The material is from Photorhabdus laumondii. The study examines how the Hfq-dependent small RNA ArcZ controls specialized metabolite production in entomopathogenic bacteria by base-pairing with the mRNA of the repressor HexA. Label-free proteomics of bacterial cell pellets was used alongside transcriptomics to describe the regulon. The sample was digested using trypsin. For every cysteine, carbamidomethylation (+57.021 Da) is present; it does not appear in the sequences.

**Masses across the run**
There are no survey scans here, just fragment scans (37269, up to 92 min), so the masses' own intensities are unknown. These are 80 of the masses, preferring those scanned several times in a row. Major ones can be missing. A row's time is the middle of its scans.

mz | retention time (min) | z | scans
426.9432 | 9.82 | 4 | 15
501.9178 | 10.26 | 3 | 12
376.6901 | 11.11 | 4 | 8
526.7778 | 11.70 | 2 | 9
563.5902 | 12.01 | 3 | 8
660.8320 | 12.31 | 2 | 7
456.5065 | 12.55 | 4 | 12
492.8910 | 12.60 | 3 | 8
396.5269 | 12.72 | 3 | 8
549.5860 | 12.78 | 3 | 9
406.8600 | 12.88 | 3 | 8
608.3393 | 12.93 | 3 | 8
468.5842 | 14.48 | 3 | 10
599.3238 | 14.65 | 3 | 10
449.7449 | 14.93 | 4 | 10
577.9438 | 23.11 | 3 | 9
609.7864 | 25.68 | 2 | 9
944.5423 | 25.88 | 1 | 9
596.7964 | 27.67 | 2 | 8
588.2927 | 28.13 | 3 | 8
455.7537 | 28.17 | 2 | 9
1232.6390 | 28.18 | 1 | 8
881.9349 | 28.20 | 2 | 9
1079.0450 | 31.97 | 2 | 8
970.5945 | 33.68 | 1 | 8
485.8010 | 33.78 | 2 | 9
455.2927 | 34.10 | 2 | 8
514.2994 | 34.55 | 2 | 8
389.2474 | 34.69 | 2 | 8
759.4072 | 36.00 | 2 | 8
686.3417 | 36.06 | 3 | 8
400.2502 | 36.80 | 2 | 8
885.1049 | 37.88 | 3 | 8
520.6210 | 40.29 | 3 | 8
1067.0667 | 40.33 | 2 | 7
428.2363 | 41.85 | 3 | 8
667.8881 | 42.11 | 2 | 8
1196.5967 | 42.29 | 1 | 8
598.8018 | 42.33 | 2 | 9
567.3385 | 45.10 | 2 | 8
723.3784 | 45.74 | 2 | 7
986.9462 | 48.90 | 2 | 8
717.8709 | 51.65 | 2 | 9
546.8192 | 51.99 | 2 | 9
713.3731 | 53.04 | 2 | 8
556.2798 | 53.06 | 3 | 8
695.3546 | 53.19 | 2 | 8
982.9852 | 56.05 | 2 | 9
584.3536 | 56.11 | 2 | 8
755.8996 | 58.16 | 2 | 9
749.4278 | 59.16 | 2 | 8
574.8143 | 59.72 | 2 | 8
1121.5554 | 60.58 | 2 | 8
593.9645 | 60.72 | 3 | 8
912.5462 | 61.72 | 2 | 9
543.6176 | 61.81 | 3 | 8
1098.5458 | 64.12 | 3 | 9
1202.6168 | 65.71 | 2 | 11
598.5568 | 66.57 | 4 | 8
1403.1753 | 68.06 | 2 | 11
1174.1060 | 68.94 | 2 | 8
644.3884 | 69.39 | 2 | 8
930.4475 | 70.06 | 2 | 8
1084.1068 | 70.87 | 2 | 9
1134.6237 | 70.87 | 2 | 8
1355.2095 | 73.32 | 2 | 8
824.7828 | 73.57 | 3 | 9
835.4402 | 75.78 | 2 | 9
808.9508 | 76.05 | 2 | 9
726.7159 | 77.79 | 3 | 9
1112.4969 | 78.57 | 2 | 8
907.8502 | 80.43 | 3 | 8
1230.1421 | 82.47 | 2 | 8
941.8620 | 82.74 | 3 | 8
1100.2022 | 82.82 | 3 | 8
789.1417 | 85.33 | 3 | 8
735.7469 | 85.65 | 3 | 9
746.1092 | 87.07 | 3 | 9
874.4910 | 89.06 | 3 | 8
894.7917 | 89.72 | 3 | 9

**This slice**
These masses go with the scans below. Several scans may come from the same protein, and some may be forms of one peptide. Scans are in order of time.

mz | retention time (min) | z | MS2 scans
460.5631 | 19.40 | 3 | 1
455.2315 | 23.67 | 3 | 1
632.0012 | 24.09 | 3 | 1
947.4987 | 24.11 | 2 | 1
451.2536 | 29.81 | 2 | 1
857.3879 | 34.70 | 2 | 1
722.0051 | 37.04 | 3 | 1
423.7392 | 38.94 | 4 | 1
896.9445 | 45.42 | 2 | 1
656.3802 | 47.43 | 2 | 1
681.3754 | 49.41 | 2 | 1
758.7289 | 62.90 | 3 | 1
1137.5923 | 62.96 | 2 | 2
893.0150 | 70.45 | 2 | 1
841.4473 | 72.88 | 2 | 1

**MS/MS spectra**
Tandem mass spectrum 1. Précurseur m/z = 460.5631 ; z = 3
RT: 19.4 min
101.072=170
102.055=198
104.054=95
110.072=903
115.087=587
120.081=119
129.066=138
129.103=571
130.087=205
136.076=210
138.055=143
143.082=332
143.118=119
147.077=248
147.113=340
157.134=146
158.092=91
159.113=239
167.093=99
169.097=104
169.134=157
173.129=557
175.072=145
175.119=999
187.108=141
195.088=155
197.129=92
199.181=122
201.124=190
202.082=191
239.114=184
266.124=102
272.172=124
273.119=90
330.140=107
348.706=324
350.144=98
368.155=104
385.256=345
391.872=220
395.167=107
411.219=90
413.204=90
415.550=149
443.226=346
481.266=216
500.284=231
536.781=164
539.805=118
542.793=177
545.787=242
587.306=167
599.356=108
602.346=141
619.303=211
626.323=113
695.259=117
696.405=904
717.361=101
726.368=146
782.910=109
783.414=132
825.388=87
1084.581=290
Peptide: AAM(+15.99)EAGHPVDLPR
Reliability: high
Could also be: nothing close
What each peak is:
m/z 101.07: internal-AG-CO
m/z 102.06: immonium E
m/z 104.05: immonium M
m/z 110.07: immonium H
m/z 115.09: a2
m/z 129.07: internal-AG
m/z 143.08: b2
m/z 158.09: y1-NH3
m/z 167.09: internal-GH-CO
m/z 169.13: internal-PV-CO
m/z 175.12: y1
m/z 195.09: internal-GH
m/z 197.13: internal-PV
m/z 266.12: internal-AGH
m/z 272.17: y2
m/z 348.71: y6²⁺
m/z 385.26: y3
m/z 395.17: internal-EAGH
m/z 413.20: y11³⁺
m/z 481.27: y9²⁺
m/z 500.28: y4
m/z 536.78: y10-H2O²⁺
m/z 545.79: y10²⁺
m/z 587.31: y11-CH4SO²⁺
m/z 599.36: y5
m/z 619.30: y11²⁺
m/z 696.41: y6

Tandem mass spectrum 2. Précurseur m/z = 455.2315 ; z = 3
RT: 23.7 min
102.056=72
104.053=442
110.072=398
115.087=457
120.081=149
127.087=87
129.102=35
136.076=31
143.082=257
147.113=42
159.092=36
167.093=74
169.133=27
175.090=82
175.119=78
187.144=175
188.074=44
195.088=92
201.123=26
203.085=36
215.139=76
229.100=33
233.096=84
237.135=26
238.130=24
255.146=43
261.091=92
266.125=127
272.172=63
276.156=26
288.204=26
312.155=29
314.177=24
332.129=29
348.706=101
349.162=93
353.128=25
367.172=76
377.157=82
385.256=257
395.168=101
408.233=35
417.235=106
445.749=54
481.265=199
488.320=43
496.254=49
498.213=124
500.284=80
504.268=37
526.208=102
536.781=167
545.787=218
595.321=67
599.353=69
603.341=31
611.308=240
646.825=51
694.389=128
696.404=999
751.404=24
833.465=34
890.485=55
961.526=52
Compared with scan 1, this peptide measures about 15.99 Da lighter. Recurring here: scan 1's y2, y3, y4, y5, y6, y6²⁺, y9²⁺ and y10²⁺. Moved by the same mass, divided by the ion's charge: that scan's y11²⁺ to 611.31.
Peptide: AAMEAGHPVDLPR
Reliability: high
Could also be: nothing close
What each peak is:
m/z 102.06: immonium E
m/z 104.05: immonium M
m/z 110.07: immonium H
m/z 115.09: a2
m/z 143.08: b2
m/z 167.09: internal-GH-CO
m/z 175.09: internal-AM-CO
m/z 175.12: y1
m/z 195.09: internal-GH
m/z 203.09: internal-AM
m/z 233.10: internal-ME-CO
m/z 255.15: y2-NH3
m/z 261.09: internal-ME
m/z 266.13: internal-AGH
m/z 272.17: y2
m/z 312.16: internal-PVD
m/z 332.13: internal-AME
m/z 348.71: y6²⁺
m/z 385.26: y3
m/z 395.17: internal-EAGH
m/z 408.23: y7-H2O²⁺
m/z 417.24: y7²⁺
m/z 445.75: y8²⁺
m/z 481.27: y9²⁺
m/z 500.28: y4
m/z 536.78: y10-H2O²⁺
m/z 545.79: y10²⁺
m/z 599.35: y5
m/z 611.31: y11²⁺
m/z 646.83: y12²⁺
m/z 696.40: y6
m/z 833.47: y7
m/z 890.49: y8
m/z 961.53: y9

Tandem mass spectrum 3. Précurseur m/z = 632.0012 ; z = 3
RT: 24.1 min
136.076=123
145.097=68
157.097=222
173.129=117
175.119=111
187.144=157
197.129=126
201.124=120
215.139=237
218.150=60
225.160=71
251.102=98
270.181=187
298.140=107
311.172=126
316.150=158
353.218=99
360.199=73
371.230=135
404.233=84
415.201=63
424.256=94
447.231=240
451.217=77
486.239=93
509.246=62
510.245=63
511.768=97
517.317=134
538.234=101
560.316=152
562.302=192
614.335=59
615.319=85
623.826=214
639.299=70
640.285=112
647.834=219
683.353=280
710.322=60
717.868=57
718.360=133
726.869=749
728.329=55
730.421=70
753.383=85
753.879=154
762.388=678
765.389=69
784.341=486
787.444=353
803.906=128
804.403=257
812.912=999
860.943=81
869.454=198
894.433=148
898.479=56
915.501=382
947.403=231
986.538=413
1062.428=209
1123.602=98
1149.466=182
Peptide: GVITASAGNHAQGVALSANR
Reliability: high
Could also be: nothing close
What each peak is:
m/z 157.10: b2
m/z 173.13: internal-LS-CO
m/z 175.12: y1
m/z 187.14: internal-IT-CO
m/z 197.13: internal-IT-H2O
m/z 201.12: internal-LS
m/z 215.14: internal-IT
m/z 270.18: b3
m/z 353.22: b4-H2O
m/z 360.20: y3
m/z 371.23: b4
m/z 424.26: b5-H2O
m/z 447.23: y4
m/z 560.32: y5
m/z 562.30: y11²⁺
m/z 647.83: y13²⁺
m/z 683.35: y14²⁺
m/z 717.87: y15-H2O²⁺
m/z 718.36: y15-NH3²⁺
m/z 726.87: y15²⁺
m/z 730.42: y7
m/z 753.38: b9-H2O
m/z 753.88: y16-NH3²⁺
m/z 762.39: y16²⁺
m/z 787.44: y8
m/z 803.91: y17-H2O²⁺
m/z 804.40: y17-NH3²⁺
m/z 812.91: y17²⁺
m/z 860.94: y18-NH3²⁺
m/z 869.45: y18²⁺
m/z 898.48: y9-NH3
m/z 915.50: y9
m/z 986.54: y10
m/z 1123.60: y11

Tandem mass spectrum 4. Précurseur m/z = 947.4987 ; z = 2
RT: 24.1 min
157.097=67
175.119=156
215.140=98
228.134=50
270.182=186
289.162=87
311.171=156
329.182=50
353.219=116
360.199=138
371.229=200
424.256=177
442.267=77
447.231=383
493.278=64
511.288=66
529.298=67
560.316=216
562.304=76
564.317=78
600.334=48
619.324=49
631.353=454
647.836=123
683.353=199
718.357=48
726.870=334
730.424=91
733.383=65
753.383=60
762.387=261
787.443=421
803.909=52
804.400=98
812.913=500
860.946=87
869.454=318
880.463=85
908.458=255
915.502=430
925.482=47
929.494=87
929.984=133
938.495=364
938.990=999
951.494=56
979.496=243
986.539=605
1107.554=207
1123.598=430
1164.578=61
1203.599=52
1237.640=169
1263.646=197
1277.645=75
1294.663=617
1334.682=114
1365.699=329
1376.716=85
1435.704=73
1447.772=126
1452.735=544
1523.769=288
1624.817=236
The same neutral mass as scan 3, at another charge and at about the same time. Recurring here: that scan's y11, y11²⁺, y13²⁺, y14²⁺, y15²⁺, y16²⁺, y17²⁺ and y18²⁺.
Peptide: GVITASAGNHAQGVALSANR
Reliability: high
Could also be: nothing close
What each peak is:
m/z 157.10: b2
m/z 175.12: y1
m/z 215.14: internal-IT
m/z 228.13: internal-GVA
m/z 270.18: b3
m/z 289.16: y2
m/z 353.22: b4-H2O
m/z 360.20: y3
m/z 371.23: b4
m/z 424.26: b5-H2O
m/z 442.27: b5
m/z 447.23: y4
m/z 511.29: b6-H2O
m/z 529.30: b6
m/z 560.32: y5
m/z 562.30: y11²⁺
m/z 600.33: b7
m/z 619.32: y12²⁺
m/z 631.35: y6
m/z 647.84: y13²⁺
m/z 683.35: y14²⁺
m/z 718.36: y15-NH3²⁺
m/z 726.87: y15²⁺
m/z 730.42: y7
m/z 753.38: b9-H2O
m/z 762.39: y16²⁺
m/z 787.44: y8
m/z 803.91: y17-H2O²⁺
m/z 804.40: y17-NH3²⁺
m/z 812.91: y17²⁺
m/z 860.95: y18-NH3²⁺
m/z 869.45: y18²⁺
m/z 880.46: a10
m/z 908.46: b10
m/z 915.50: y9
m/z 938.50: precursor-H2O²⁺
m/z 938.99: precursor-NH3²⁺
m/z 951.49: a11
m/z 979.50: b11
m/z 986.54: y10
m/z 1107.55: b12
m/z 1123.60: y11
m/z 1164.58: b13
m/z 1237.64: y12
m/z 1263.65: b14
m/z 1277.65: y13-NH3
m/z 1294.66: y13
m/z 1334.68: b15
m/z 1365.70: y14
m/z 1435.70: y15-NH3
m/z 1447.77: b16
m/z 1452.74: y15
m/z 1523.77: y16
m/z 1624.82: y17

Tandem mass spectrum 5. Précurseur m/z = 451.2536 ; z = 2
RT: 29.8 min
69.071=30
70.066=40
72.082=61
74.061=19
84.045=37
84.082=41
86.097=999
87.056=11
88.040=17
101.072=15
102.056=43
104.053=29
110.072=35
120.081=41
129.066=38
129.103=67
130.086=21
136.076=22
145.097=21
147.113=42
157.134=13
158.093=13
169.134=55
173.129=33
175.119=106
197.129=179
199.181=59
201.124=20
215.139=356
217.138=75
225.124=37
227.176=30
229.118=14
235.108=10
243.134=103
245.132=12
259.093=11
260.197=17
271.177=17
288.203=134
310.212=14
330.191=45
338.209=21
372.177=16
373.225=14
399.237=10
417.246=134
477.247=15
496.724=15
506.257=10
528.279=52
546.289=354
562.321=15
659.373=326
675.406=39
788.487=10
Peptide: EIIEELR
Reliability: high
Could also be: nothing close
What each peak is:
m/z 84.05: immonium E-H2O
m/z 86.10: immonium L/I
m/z 102.06: a1
m/z 158.09: y1-NH3
m/z 175.12: y1
m/z 199.18: internal-II-CO
m/z 215.14: a2
m/z 225.12: b2-H2O
m/z 227.18: internal-II
m/z 243.13: b2
m/z 259.09: internal-EE
m/z 271.18: y2-NH3
m/z 288.20: y2
m/z 330.19: y5²⁺
m/z 338.21: b3-H2O
m/z 372.18: internal-IEE
m/z 399.24: y3-H2O
m/z 417.25: y3
m/z 528.28: y4-H2O
m/z 546.29: y4
m/z 659.37: y5

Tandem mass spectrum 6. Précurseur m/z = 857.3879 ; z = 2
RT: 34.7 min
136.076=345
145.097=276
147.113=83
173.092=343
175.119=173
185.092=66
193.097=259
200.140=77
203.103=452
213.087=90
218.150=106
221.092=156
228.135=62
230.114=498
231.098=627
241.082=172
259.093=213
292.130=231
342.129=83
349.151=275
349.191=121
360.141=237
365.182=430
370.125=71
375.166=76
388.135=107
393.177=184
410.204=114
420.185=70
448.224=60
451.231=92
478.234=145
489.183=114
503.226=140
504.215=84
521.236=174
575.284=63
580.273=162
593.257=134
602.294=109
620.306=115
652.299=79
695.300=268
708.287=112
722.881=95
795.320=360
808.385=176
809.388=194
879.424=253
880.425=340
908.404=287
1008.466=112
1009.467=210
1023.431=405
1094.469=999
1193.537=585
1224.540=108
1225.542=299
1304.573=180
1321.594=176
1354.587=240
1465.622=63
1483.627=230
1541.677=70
Peptide: TAGYQVADLSDDEMAK
Reliability: high
Could also be: nothing close
What each peak is:
m/z 136.08: immonium Y
m/z 145.10: a2
m/z 147.11: y1
m/z 173.09: b2
m/z 193.10: internal-GY-CO
m/z 200.14: y2-H2O
m/z 218.15: y2
m/z 221.09: internal-GY
m/z 228.14: internal-QV
m/z 230.11: b3
m/z 292.13: internal-YQ
m/z 349.15: internal-GYQ
m/z 349.19: y3
m/z 365.18: a4
m/z 375.17: b4-H2O
m/z 393.18: b4
m/z 420.19: internal-AGYQ
m/z 448.22: internal-GYQV
m/z 478.23: y4
m/z 503.23: b5-H2O
m/z 521.24: b5
m/z 593.26: y5
m/z 602.29: b6-H2O
m/z 620.31: b6
m/z 652.30: y12-H2O²⁺
m/z 708.29: y6
m/z 795.32: y7
m/z 908.40: y8
m/z 1023.43: y9
m/z 1094.47: y10
m/z 1193.54: y11
m/z 1304.57: y12-NH3
m/z 1321.59: y12
m/z 1541.68: y14
Likely interfering peptide: TEEEESEAIDEFER (2+), giving y1 175.12, b2 231.10, b3 360.14, y3 451.23, b4 489.18, y4 580.27, y5 695.30, y6 808.39, y7 879.42, y8 1008.47, y10 1224.54

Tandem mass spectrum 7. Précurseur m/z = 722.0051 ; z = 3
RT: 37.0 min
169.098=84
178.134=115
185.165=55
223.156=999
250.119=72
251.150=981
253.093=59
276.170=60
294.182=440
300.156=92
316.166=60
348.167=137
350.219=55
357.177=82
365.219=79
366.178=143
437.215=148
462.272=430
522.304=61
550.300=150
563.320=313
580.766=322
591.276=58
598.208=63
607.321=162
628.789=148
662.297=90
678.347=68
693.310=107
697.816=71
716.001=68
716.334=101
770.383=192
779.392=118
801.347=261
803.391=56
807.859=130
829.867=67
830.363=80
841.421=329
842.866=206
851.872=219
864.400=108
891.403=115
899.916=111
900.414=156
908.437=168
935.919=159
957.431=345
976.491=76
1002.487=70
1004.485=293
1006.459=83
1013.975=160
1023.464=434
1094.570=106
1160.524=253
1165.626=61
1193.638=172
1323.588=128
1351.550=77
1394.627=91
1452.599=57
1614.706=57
Peptide: HLDALGYAYHDETDTPAFK
Reliability: high
Could also be: nothing close
What each peak is:
m/z 169.10: internal-PA
m/z 223.16: a2
m/z 251.15: b2
m/z 253.09: internal-HD
m/z 276.17: y2-H2O
m/z 294.18: y2
m/z 300.16: internal-LDA
m/z 316.17: internal-PAF
m/z 348.17: b3-H2O
m/z 357.18: internal-DALG
m/z 365.22: y3
m/z 366.18: b3
m/z 437.22: b4
m/z 462.27: y4
m/z 522.30: a5
m/z 550.30: b5
m/z 563.32: y5
m/z 580.77: y10²⁺
m/z 607.32: b6
m/z 628.79: b11²⁺
m/z 662.30: y11²⁺
m/z 678.35: y6
m/z 693.31: b12²⁺
m/z 697.82: y12²⁺
m/z 716.00: precursor-H2O³⁺
m/z 716.33: precursor-NH3³⁺
m/z 770.38: b7
m/z 779.39: y7
m/z 801.35: b14²⁺
m/z 807.86: y14²⁺
m/z 841.42: b8
m/z 842.87: b15-H2O²⁺
m/z 851.87: b15²⁺
m/z 864.40: y15²⁺
m/z 891.40: y8-NH3
m/z 899.92: y16²⁺
m/z 900.41: y16²⁺ iso1
m/z 908.44: y8
m/z 935.92: b17²⁺
m/z 957.43: y17²⁺
m/z 976.49: a9
m/z 1004.49: b9
m/z 1013.98: y18²⁺
m/z 1023.46: y9
m/z 1160.52: y10
m/z 1323.59: y11
m/z 1394.63: y12
m/z 1614.71: y14

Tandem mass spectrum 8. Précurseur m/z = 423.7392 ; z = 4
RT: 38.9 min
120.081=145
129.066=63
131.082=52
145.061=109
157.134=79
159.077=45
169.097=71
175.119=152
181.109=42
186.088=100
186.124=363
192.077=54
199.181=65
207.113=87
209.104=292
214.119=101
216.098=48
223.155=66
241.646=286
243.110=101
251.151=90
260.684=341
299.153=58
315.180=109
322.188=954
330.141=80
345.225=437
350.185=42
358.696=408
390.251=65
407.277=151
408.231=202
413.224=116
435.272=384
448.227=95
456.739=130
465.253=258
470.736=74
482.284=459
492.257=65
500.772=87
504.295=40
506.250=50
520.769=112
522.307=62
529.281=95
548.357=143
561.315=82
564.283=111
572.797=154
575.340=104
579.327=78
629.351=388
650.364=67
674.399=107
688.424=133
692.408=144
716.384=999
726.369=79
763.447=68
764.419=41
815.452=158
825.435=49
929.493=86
Peptide: LAHILSGANVSFHGLR
Reliability: high
Could also be: nothing close
What each peak is:
m/z 120.08: immonium F
m/z 129.07: internal-GA
m/z 145.06: internal-SG
m/z 157.13: a2
m/z 175.12: y1
m/z 181.11: internal-AH-CO
m/z 186.09: internal-AN
m/z 186.12: internal-NV-CO
m/z 209.10: internal-AH
m/z 214.12: internal-NV
m/z 216.10: internal-SGA
m/z 223.16: internal-HI-CO
m/z 241.65: y4²⁺
m/z 243.11: internal-GAN
m/z 251.15: internal-HI
m/z 315.18: y5²⁺
m/z 322.19: b3
m/z 330.14: internal-SGAN
m/z 345.23: y3
m/z 350.19: y6-NH3²⁺
m/z 358.70: y6²⁺
m/z 407.28: a4
m/z 408.23: y7²⁺
m/z 435.27: b4
m/z 456.74: y8-NH3²⁺
m/z 465.25: y8²⁺
m/z 482.28: y4
m/z 492.26: y9-NH3²⁺
m/z 500.77: y9²⁺
m/z 520.77: y10-NH3²⁺
m/z 529.28: y10²⁺
m/z 548.36: b5
m/z 564.28: y11-NH3²⁺
m/z 572.80: y11²⁺
m/z 629.35: y5
m/z 674.40: b7-H2O
m/z 692.41: b7
m/z 716.38: y6
m/z 763.45: b8
m/z 815.45: y7
m/z 929.49: y8

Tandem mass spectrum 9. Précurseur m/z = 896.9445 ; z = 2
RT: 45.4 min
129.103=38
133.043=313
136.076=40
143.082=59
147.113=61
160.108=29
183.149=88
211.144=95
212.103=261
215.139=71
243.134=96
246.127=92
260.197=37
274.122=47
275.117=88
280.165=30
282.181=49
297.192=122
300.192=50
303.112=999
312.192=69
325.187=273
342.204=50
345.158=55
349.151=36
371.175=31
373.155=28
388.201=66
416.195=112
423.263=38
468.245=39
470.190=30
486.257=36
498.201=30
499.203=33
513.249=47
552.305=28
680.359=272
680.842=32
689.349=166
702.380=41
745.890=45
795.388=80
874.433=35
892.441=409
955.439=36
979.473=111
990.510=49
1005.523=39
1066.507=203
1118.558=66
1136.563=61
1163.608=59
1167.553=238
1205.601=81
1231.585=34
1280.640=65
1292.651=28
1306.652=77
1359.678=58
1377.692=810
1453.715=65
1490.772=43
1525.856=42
Peptide: AACLPLTSSPN(+0.98)GAEYLK
Reliability: high
Could also be: nothing close
What each peak is:
m/z 129.10: y1-H2O
m/z 133.04: immonium C(cam)
m/z 136.08: immonium Y
m/z 143.08: b2
m/z 147.11: y1
m/z 183.15: internal-LP-CO
m/z 211.14: internal-LP
m/z 215.14: internal-LT
m/z 246.13: internal-CL-CO
m/z 260.20: y2
m/z 274.12: internal-CL
m/z 275.12: a3
m/z 303.11: b3
m/z 312.19: internal-PLT
m/z 345.16: internal-ACL
m/z 371.18: internal-CLP
m/z 388.20: a4
m/z 416.20: b4
m/z 423.26: y3
m/z 470.19: internal-PN(+0.98)GAE
m/z 486.26: internal-PLTSS
m/z 513.25: b5
m/z 552.31: y4
m/z 680.36: y6
m/z 680.84: y13-NH3²⁺
m/z 689.35: y13²⁺
m/z 745.89: y14²⁺
m/z 795.39: y7
m/z 874.43: y8-H2O
m/z 892.44: y8
m/z 979.47: y9
m/z 1066.51: y10
m/z 1167.55: y11
m/z 1280.64: y12
m/z 1359.68: y13-H2O
m/z 1377.69: y13
m/z 1490.77: y14

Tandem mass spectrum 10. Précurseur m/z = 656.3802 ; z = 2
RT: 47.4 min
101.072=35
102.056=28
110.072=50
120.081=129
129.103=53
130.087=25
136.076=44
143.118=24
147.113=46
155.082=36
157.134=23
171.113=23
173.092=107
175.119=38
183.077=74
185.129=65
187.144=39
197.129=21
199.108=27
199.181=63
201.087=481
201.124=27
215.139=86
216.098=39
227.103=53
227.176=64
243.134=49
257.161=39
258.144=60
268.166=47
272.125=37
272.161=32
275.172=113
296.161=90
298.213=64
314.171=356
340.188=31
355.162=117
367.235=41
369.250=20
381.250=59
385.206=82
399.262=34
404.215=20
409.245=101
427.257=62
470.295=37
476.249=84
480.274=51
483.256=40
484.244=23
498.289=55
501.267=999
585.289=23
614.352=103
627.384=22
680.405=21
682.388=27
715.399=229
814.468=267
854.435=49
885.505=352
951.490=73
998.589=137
Peptide: EALLAVTIPEQK
Reliability: high
Could also be: nothing close
What each peak is:
m/z 101.07: immonium Q
m/z 102.06: a1
m/z 129.10: y1-H2O
m/z 130.09: y1-NH3
m/z 143.12: internal-AV-CO
m/z 147.11: y1
m/z 157.13: internal-AL-CO
m/z 171.11: internal-AV
m/z 173.09: a2
m/z 183.08: b2-H2O
m/z 185.13: internal-AL
m/z 187.14: internal-TI-CO
m/z 197.13: internal-TI-H2O
m/z 199.11: internal-PE-CO
m/z 199.18: internal-LL-CO
m/z 201.09: b2
m/z 201.12: internal-VT
m/z 215.14: internal-TI
m/z 227.10: internal-PE
m/z 227.18: internal-LL
m/z 257.16: y2-H2O
m/z 258.14: y2-NH3
m/z 272.16: internal-AVT
m/z 275.17: y2
m/z 296.16: b3-H2O
m/z 298.21: internal-ALL
m/z 314.17: b3
m/z 340.19: internal-IPE
m/z 355.16: internal-PEQ
m/z 369.25: internal-ALLA
m/z 399.26: a4
m/z 404.22: y3
m/z 409.25: b4-H2O
m/z 427.26: b4
m/z 470.30: a5
m/z 483.26: y4-H2O
m/z 484.24: y4-NH3
m/z 498.29: b5
m/z 501.27: y4
m/z 614.35: y5
m/z 680.41: b7-H2O
m/z 715.40: y6
m/z 814.47: y7
m/z 885.51: y8
m/z 998.59: y9

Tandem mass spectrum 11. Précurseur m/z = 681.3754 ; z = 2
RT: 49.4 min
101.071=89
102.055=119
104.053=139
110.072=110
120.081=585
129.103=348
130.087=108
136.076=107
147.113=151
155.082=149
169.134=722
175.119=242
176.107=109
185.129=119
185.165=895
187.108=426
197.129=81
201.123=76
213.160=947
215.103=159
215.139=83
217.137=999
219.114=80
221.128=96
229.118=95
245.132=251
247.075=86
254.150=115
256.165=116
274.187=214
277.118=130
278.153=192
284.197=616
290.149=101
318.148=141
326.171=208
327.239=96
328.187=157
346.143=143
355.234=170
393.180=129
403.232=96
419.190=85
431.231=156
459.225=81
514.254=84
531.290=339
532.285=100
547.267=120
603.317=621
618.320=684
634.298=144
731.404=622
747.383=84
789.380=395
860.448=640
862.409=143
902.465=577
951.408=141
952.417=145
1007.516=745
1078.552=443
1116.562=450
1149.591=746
Peptide: VLAAFELSGAEVR
Reliability: high
Could also be: nothing close
What each peak is:
m/z 102.06: immonium E
m/z 120.08: immonium F
m/z 175.12: y1
m/z 185.13: internal-LA
m/z 185.17: a2
m/z 201.12: internal-LS
m/z 213.16: b2
m/z 219.11: internal-AF
m/z 229.12: internal-EV
m/z 256.17: internal-LAA
m/z 274.19: y2
m/z 277.12: internal-FE
m/z 284.20: b3
m/z 290.15: internal-AAF
m/z 327.24: a4
m/z 355.23: b4
m/z 403.23: y3
m/z 419.19: internal-AAFE
m/z 531.29: y5
m/z 532.29: y5 iso1
m/z 618.32: y6
m/z 731.40: y7
m/z 860.45: y8
m/z 1007.52: y9
m/z 1078.55: y10
m/z 1149.59: y11

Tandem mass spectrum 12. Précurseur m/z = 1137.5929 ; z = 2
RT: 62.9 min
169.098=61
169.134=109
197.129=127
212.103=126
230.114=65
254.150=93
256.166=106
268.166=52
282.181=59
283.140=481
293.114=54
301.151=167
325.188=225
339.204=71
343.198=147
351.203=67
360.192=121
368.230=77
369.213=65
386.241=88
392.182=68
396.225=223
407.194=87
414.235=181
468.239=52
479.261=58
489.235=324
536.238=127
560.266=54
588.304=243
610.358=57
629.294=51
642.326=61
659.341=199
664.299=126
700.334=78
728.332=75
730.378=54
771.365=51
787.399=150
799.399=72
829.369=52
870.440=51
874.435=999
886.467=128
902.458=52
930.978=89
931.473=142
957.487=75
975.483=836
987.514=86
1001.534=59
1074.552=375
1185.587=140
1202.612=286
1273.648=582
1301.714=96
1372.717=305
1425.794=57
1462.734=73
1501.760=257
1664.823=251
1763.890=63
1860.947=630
Peptide: AALSAPVYEVAQVTPLQEMEK
Reliability: high
Could also be: nothing close
What each peak is:
m/z 169.10: internal-AP
m/z 169.13: internal-PV-CO
m/z 197.13: internal-PV
m/z 256.17: b3
m/z 268.17: internal-APV
m/z 293.11: internal-YE
m/z 325.19: b4-H2O
m/z 339.20: internal-PLQ
m/z 343.20: b4
m/z 360.19: internal-PVY
m/z 369.21: internal-LSAP
m/z 386.24: a5
m/z 392.18: internal-VYE
m/z 396.23: b5-H2O
m/z 407.19: y3
m/z 414.24: b5
m/z 468.24: internal-PLQE
m/z 489.24: internal-PVYE
m/z 536.24: y4
m/z 588.30: internal-PVYEV
m/z 610.36: b7
m/z 659.34: internal-PVYEVA
m/z 664.30: y5
m/z 728.33: internal-PLQEME
m/z 874.44: y7
m/z 902.46: b9
m/z 930.98: y16²⁺
m/z 931.47: y16²⁺ iso1
m/z 975.48: y8
m/z 1001.53: b10
m/z 1074.55: y9
m/z 1185.59: y10-NH3
m/z 1202.61: y10
m/z 1273.65: y11
m/z 1372.72: y12
m/z 1501.76: y13
m/z 1664.82: y14
m/z 1763.89: y15
m/z 1860.95: y16

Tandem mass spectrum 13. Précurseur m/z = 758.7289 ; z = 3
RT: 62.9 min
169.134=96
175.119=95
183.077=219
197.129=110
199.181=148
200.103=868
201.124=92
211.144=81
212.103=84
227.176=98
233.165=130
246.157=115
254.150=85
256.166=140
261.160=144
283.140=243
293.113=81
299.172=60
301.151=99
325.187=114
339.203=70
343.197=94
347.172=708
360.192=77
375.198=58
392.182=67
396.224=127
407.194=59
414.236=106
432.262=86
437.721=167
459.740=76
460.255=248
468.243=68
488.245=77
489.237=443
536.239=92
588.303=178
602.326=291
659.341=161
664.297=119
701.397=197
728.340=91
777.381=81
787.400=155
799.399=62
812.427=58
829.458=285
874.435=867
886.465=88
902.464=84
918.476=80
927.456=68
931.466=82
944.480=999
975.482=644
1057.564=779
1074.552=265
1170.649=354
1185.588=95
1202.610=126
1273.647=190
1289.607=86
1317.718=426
Same neutral mass as scan 12, at another charge and at about the same time. Recurring here: scan 12's y3, y4, y5, y7, y8, y9, y10 and y11.
Peptide: AALSAPVYEVAQVTPLQEMEK
Reliability: high
Could also be: nothing close
What each peak is:
m/z 256.17: b3
m/z 299.17: internal-VAQ
m/z 325.19: b4-H2O
m/z 339.20: internal-PLQ
m/z 343.20: b4
m/z 360.19: internal-PVY
m/z 392.18: internal-VYE
m/z 396.22: b5-H2O
m/z 407.19: y3
m/z 414.24: b5
m/z 437.72: y7²⁺
m/z 468.24: internal-PLQE
m/z 488.25: y8²⁺
m/z 536.24: y4
m/z 588.30: internal-PVYEV
m/z 659.34: internal-PVYEVA
m/z 664.30: y5
m/z 777.38: y6
m/z 874.44: y7
m/z 902.46: b9
m/z 975.48: y8
m/z 1074.55: y9
m/z 1185.59: y10-NH3
m/z 1202.61: y10
m/z 1273.65: y11
Likely interfering peptide: AQFLIDQVLNEAR (2+), giving y1 175.12, b2 200.10, y2 246.16, b3 347.17, y3 375.20, b4 460.26, y4 489.24, y5 602.33, y6 701.40, y7 829.46, y8 944.48, y9 1057.56, y10 1170.65, y11 1317.72

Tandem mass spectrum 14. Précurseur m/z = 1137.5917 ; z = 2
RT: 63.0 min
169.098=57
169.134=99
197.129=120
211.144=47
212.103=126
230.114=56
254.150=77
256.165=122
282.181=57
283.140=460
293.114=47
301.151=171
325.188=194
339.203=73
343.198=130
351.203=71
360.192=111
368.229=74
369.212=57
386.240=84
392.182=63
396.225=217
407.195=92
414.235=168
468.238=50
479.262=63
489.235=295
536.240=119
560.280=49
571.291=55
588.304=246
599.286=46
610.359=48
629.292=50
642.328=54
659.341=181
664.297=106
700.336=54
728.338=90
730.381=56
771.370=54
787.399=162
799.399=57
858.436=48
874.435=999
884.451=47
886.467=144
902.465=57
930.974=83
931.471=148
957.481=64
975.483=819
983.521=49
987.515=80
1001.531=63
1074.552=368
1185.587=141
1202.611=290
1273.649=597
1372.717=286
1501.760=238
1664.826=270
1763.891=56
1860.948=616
The same precursor as scan 12 and at about the same time. The peaks in common include scan 12's y10, y11, y12, y13, y14, y15, y16 and y16²⁺.
Peptide: AALSAPVYEVAQVTPLQEMEK
Reliability: high
Could also be: nothing close
What each peak is:
m/z 169.10: internal-AP
m/z 169.13: internal-PV-CO
m/z 197.13: internal-PV
m/z 211.14: internal-PL
m/z 256.17: b3
m/z 293.11: internal-YE
m/z 325.19: b4-H2O
m/z 339.20: internal-PLQ
m/z 343.20: b4
m/z 360.19: internal-PVY
m/z 369.21: internal-LSAP
m/z 386.24: a5
m/z 392.18: internal-VYE
m/z 396.23: b5-H2O
m/z 407.20: y3
m/z 414.24: b5
m/z 489.24: internal-PVYE
m/z 536.24: y4
m/z 588.30: internal-PVYEV
m/z 599.29: internal-PLQEM
m/z 610.36: b7
m/z 659.34: internal-PVYEVA
m/z 664.30: y5
m/z 728.34: internal-PLQEME
m/z 874.44: y7
m/z 884.45: b9-H2O
m/z 902.47: b9
m/z 930.97: y16²⁺
m/z 931.47: y16²⁺ iso1
m/z 957.48: y8-H2O
m/z 975.48: y8
m/z 983.52: b10-H2O
m/z 1001.53: b10
m/z 1074.55: y9
m/z 1185.59: y10-NH3
m/z 1202.61: y10
m/z 1273.65: y11
m/z 1372.72: y12
m/z 1501.76: y13
m/z 1664.83: y14
m/z 1763.89: y15
m/z 1860.95: y16

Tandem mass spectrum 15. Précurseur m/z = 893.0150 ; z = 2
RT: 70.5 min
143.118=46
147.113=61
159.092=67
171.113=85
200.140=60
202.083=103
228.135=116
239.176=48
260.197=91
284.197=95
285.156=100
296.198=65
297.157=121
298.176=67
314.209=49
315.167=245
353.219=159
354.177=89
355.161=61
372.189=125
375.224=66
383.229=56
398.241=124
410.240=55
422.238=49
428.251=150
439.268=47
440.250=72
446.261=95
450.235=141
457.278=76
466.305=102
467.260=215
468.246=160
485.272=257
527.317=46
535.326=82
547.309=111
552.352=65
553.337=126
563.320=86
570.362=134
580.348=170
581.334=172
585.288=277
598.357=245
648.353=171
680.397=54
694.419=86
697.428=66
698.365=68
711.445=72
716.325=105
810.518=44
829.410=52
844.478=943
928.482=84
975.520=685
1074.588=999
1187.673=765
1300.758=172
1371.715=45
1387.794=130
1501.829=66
Peptide: LGINSLIVMPVTTADIK
Reliability: high
Could also be: nothing close
What each peak is:
m/z 143.12: a2
m/z 147.11: y1
m/z 171.11: b2
m/z 200.14: internal-IN-CO
m/z 202.08: internal-NS
m/z 228.14: internal-IN
m/z 260.20: y2
m/z 284.20: b3
m/z 285.16: internal-GIN
m/z 296.20: internal-SLI-H2O
m/z 297.16: internal-INS-H2O
m/z 298.18: internal-PVT
m/z 314.21: internal-SLI
m/z 315.17: internal-INS
m/z 372.19: internal-GINS
m/z 375.22: y3
m/z 398.24: b4
m/z 428.25: y4-H2O
m/z 446.26: y4
m/z 457.28: a5
m/z 467.26: b5-H2O
m/z 468.25: b5-NH3
m/z 485.27: b5
m/z 547.31: y5
m/z 570.36: a6
m/z 580.35: b6-H2O
m/z 581.33: b6-NH3
m/z 585.29: internal-PVTTAD
m/z 598.36: b6
m/z 648.35: y6
m/z 711.45: b7
m/z 844.48: y8
m/z 975.52: y9
m/z 1074.59: y10
m/z 1187.67: y11
m/z 1300.76: y12
m/z 1387.79: y13
m/z 1501.83: y14

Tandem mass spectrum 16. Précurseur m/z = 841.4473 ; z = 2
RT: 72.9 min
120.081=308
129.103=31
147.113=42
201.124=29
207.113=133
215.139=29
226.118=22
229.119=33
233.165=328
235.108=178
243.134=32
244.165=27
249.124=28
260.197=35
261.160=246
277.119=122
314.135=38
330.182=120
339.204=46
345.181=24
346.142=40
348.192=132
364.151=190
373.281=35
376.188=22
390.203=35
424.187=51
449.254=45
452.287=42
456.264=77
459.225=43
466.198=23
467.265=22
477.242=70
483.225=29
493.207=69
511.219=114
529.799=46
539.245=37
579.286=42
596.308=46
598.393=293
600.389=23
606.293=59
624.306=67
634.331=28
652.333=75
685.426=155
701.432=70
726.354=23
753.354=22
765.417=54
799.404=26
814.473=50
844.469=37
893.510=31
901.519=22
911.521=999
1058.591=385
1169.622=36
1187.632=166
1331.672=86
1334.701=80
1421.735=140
Peptide: LFSFEFPESPGALLK
Reliability: high
Could also be: nothing close
What each peak is:
m/z 120.08: immonium F
m/z 129.10: y1-H2O
m/z 147.11: y1
m/z 207.11: internal-FS-CO
m/z 226.12: internal-PGA
m/z 233.17: a2
m/z 235.11: internal-FS
m/z 249.12: internal-FE-CO
m/z 260.20: y2
m/z 261.16: b2
m/z 277.12: internal-FE
m/z 314.14: internal-PES
m/z 330.18: b3-H2O
m/z 339.20: internal-PGAL
m/z 346.14: internal-SFE-H2O
m/z 348.19: b3
m/z 364.15: internal-SFE
m/z 373.28: y3
m/z 424.19: internal-FEF
m/z 452.29: internal-PGALL
m/z 456.26: y9²⁺
m/z 511.22: internal-FSFE
m/z 529.80: y10²⁺
m/z 539.25: internal-PESPGA
m/z 596.31: a5
m/z 598.39: y6
m/z 606.29: b5-H2O
m/z 624.31: b5
m/z 685.43: y7
m/z 814.47: y8
m/z 893.51: y9-H2O
m/z 911.52: y9
m/z 1058.59: y10
m/z 1169.62: y11-H2O
m/z 1187.63: y11
m/z 1334.70: y12
m/z 1421.74: y13

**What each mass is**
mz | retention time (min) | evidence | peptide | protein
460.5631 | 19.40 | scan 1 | AAM(+15.99)EAGHPVDLPR | ilvA
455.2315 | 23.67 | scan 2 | AAMEAGHPVDLPR | ilvA
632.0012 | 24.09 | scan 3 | GVITASAGNHAQGVALSANR | ilvA
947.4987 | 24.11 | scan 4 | GVITASAGNHAQGVALSANR | ilvA
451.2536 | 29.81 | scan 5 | EIIEELR | ilvA
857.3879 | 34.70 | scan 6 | TAGYQVADLSDDEMAK | ilvA
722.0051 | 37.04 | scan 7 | HLDALGYAYHDETDTPAFK | ilvA
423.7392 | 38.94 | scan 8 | LAHILSGANVSFHGLR | ilvA
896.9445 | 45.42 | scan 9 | AACLPLTSSPN(+0.98)GAEYLK | ilvA
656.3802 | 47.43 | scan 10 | EALLAVTIPEQK | ilvA
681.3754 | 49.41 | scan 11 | VLAAFELSGAEVR | ilvA
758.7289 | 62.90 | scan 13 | AALSAPVYEVAQVTPLQEMEK | ilvA
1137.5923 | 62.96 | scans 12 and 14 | AALSAPVYEVAQVTPLQEMEK | ilvA
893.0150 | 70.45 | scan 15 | LGINSLIVMPVTTADIK | ilvA
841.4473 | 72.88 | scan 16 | LFSFEFPESPGALLK | ilvA

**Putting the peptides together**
- Scans 1, 2, 3, 4, 5, 6, 7, 8, 9, 10, 11, 12, 13, 14, 15 and 16: 12 peptides of L-threonine dehydratase (ilvA, A0A6L9JRY6). These scans cover residues 2-39, 81-117, 222-234, 310-325, 338-349, 396-418, 437-451, 477-489 and 493-511 of its 519 residues.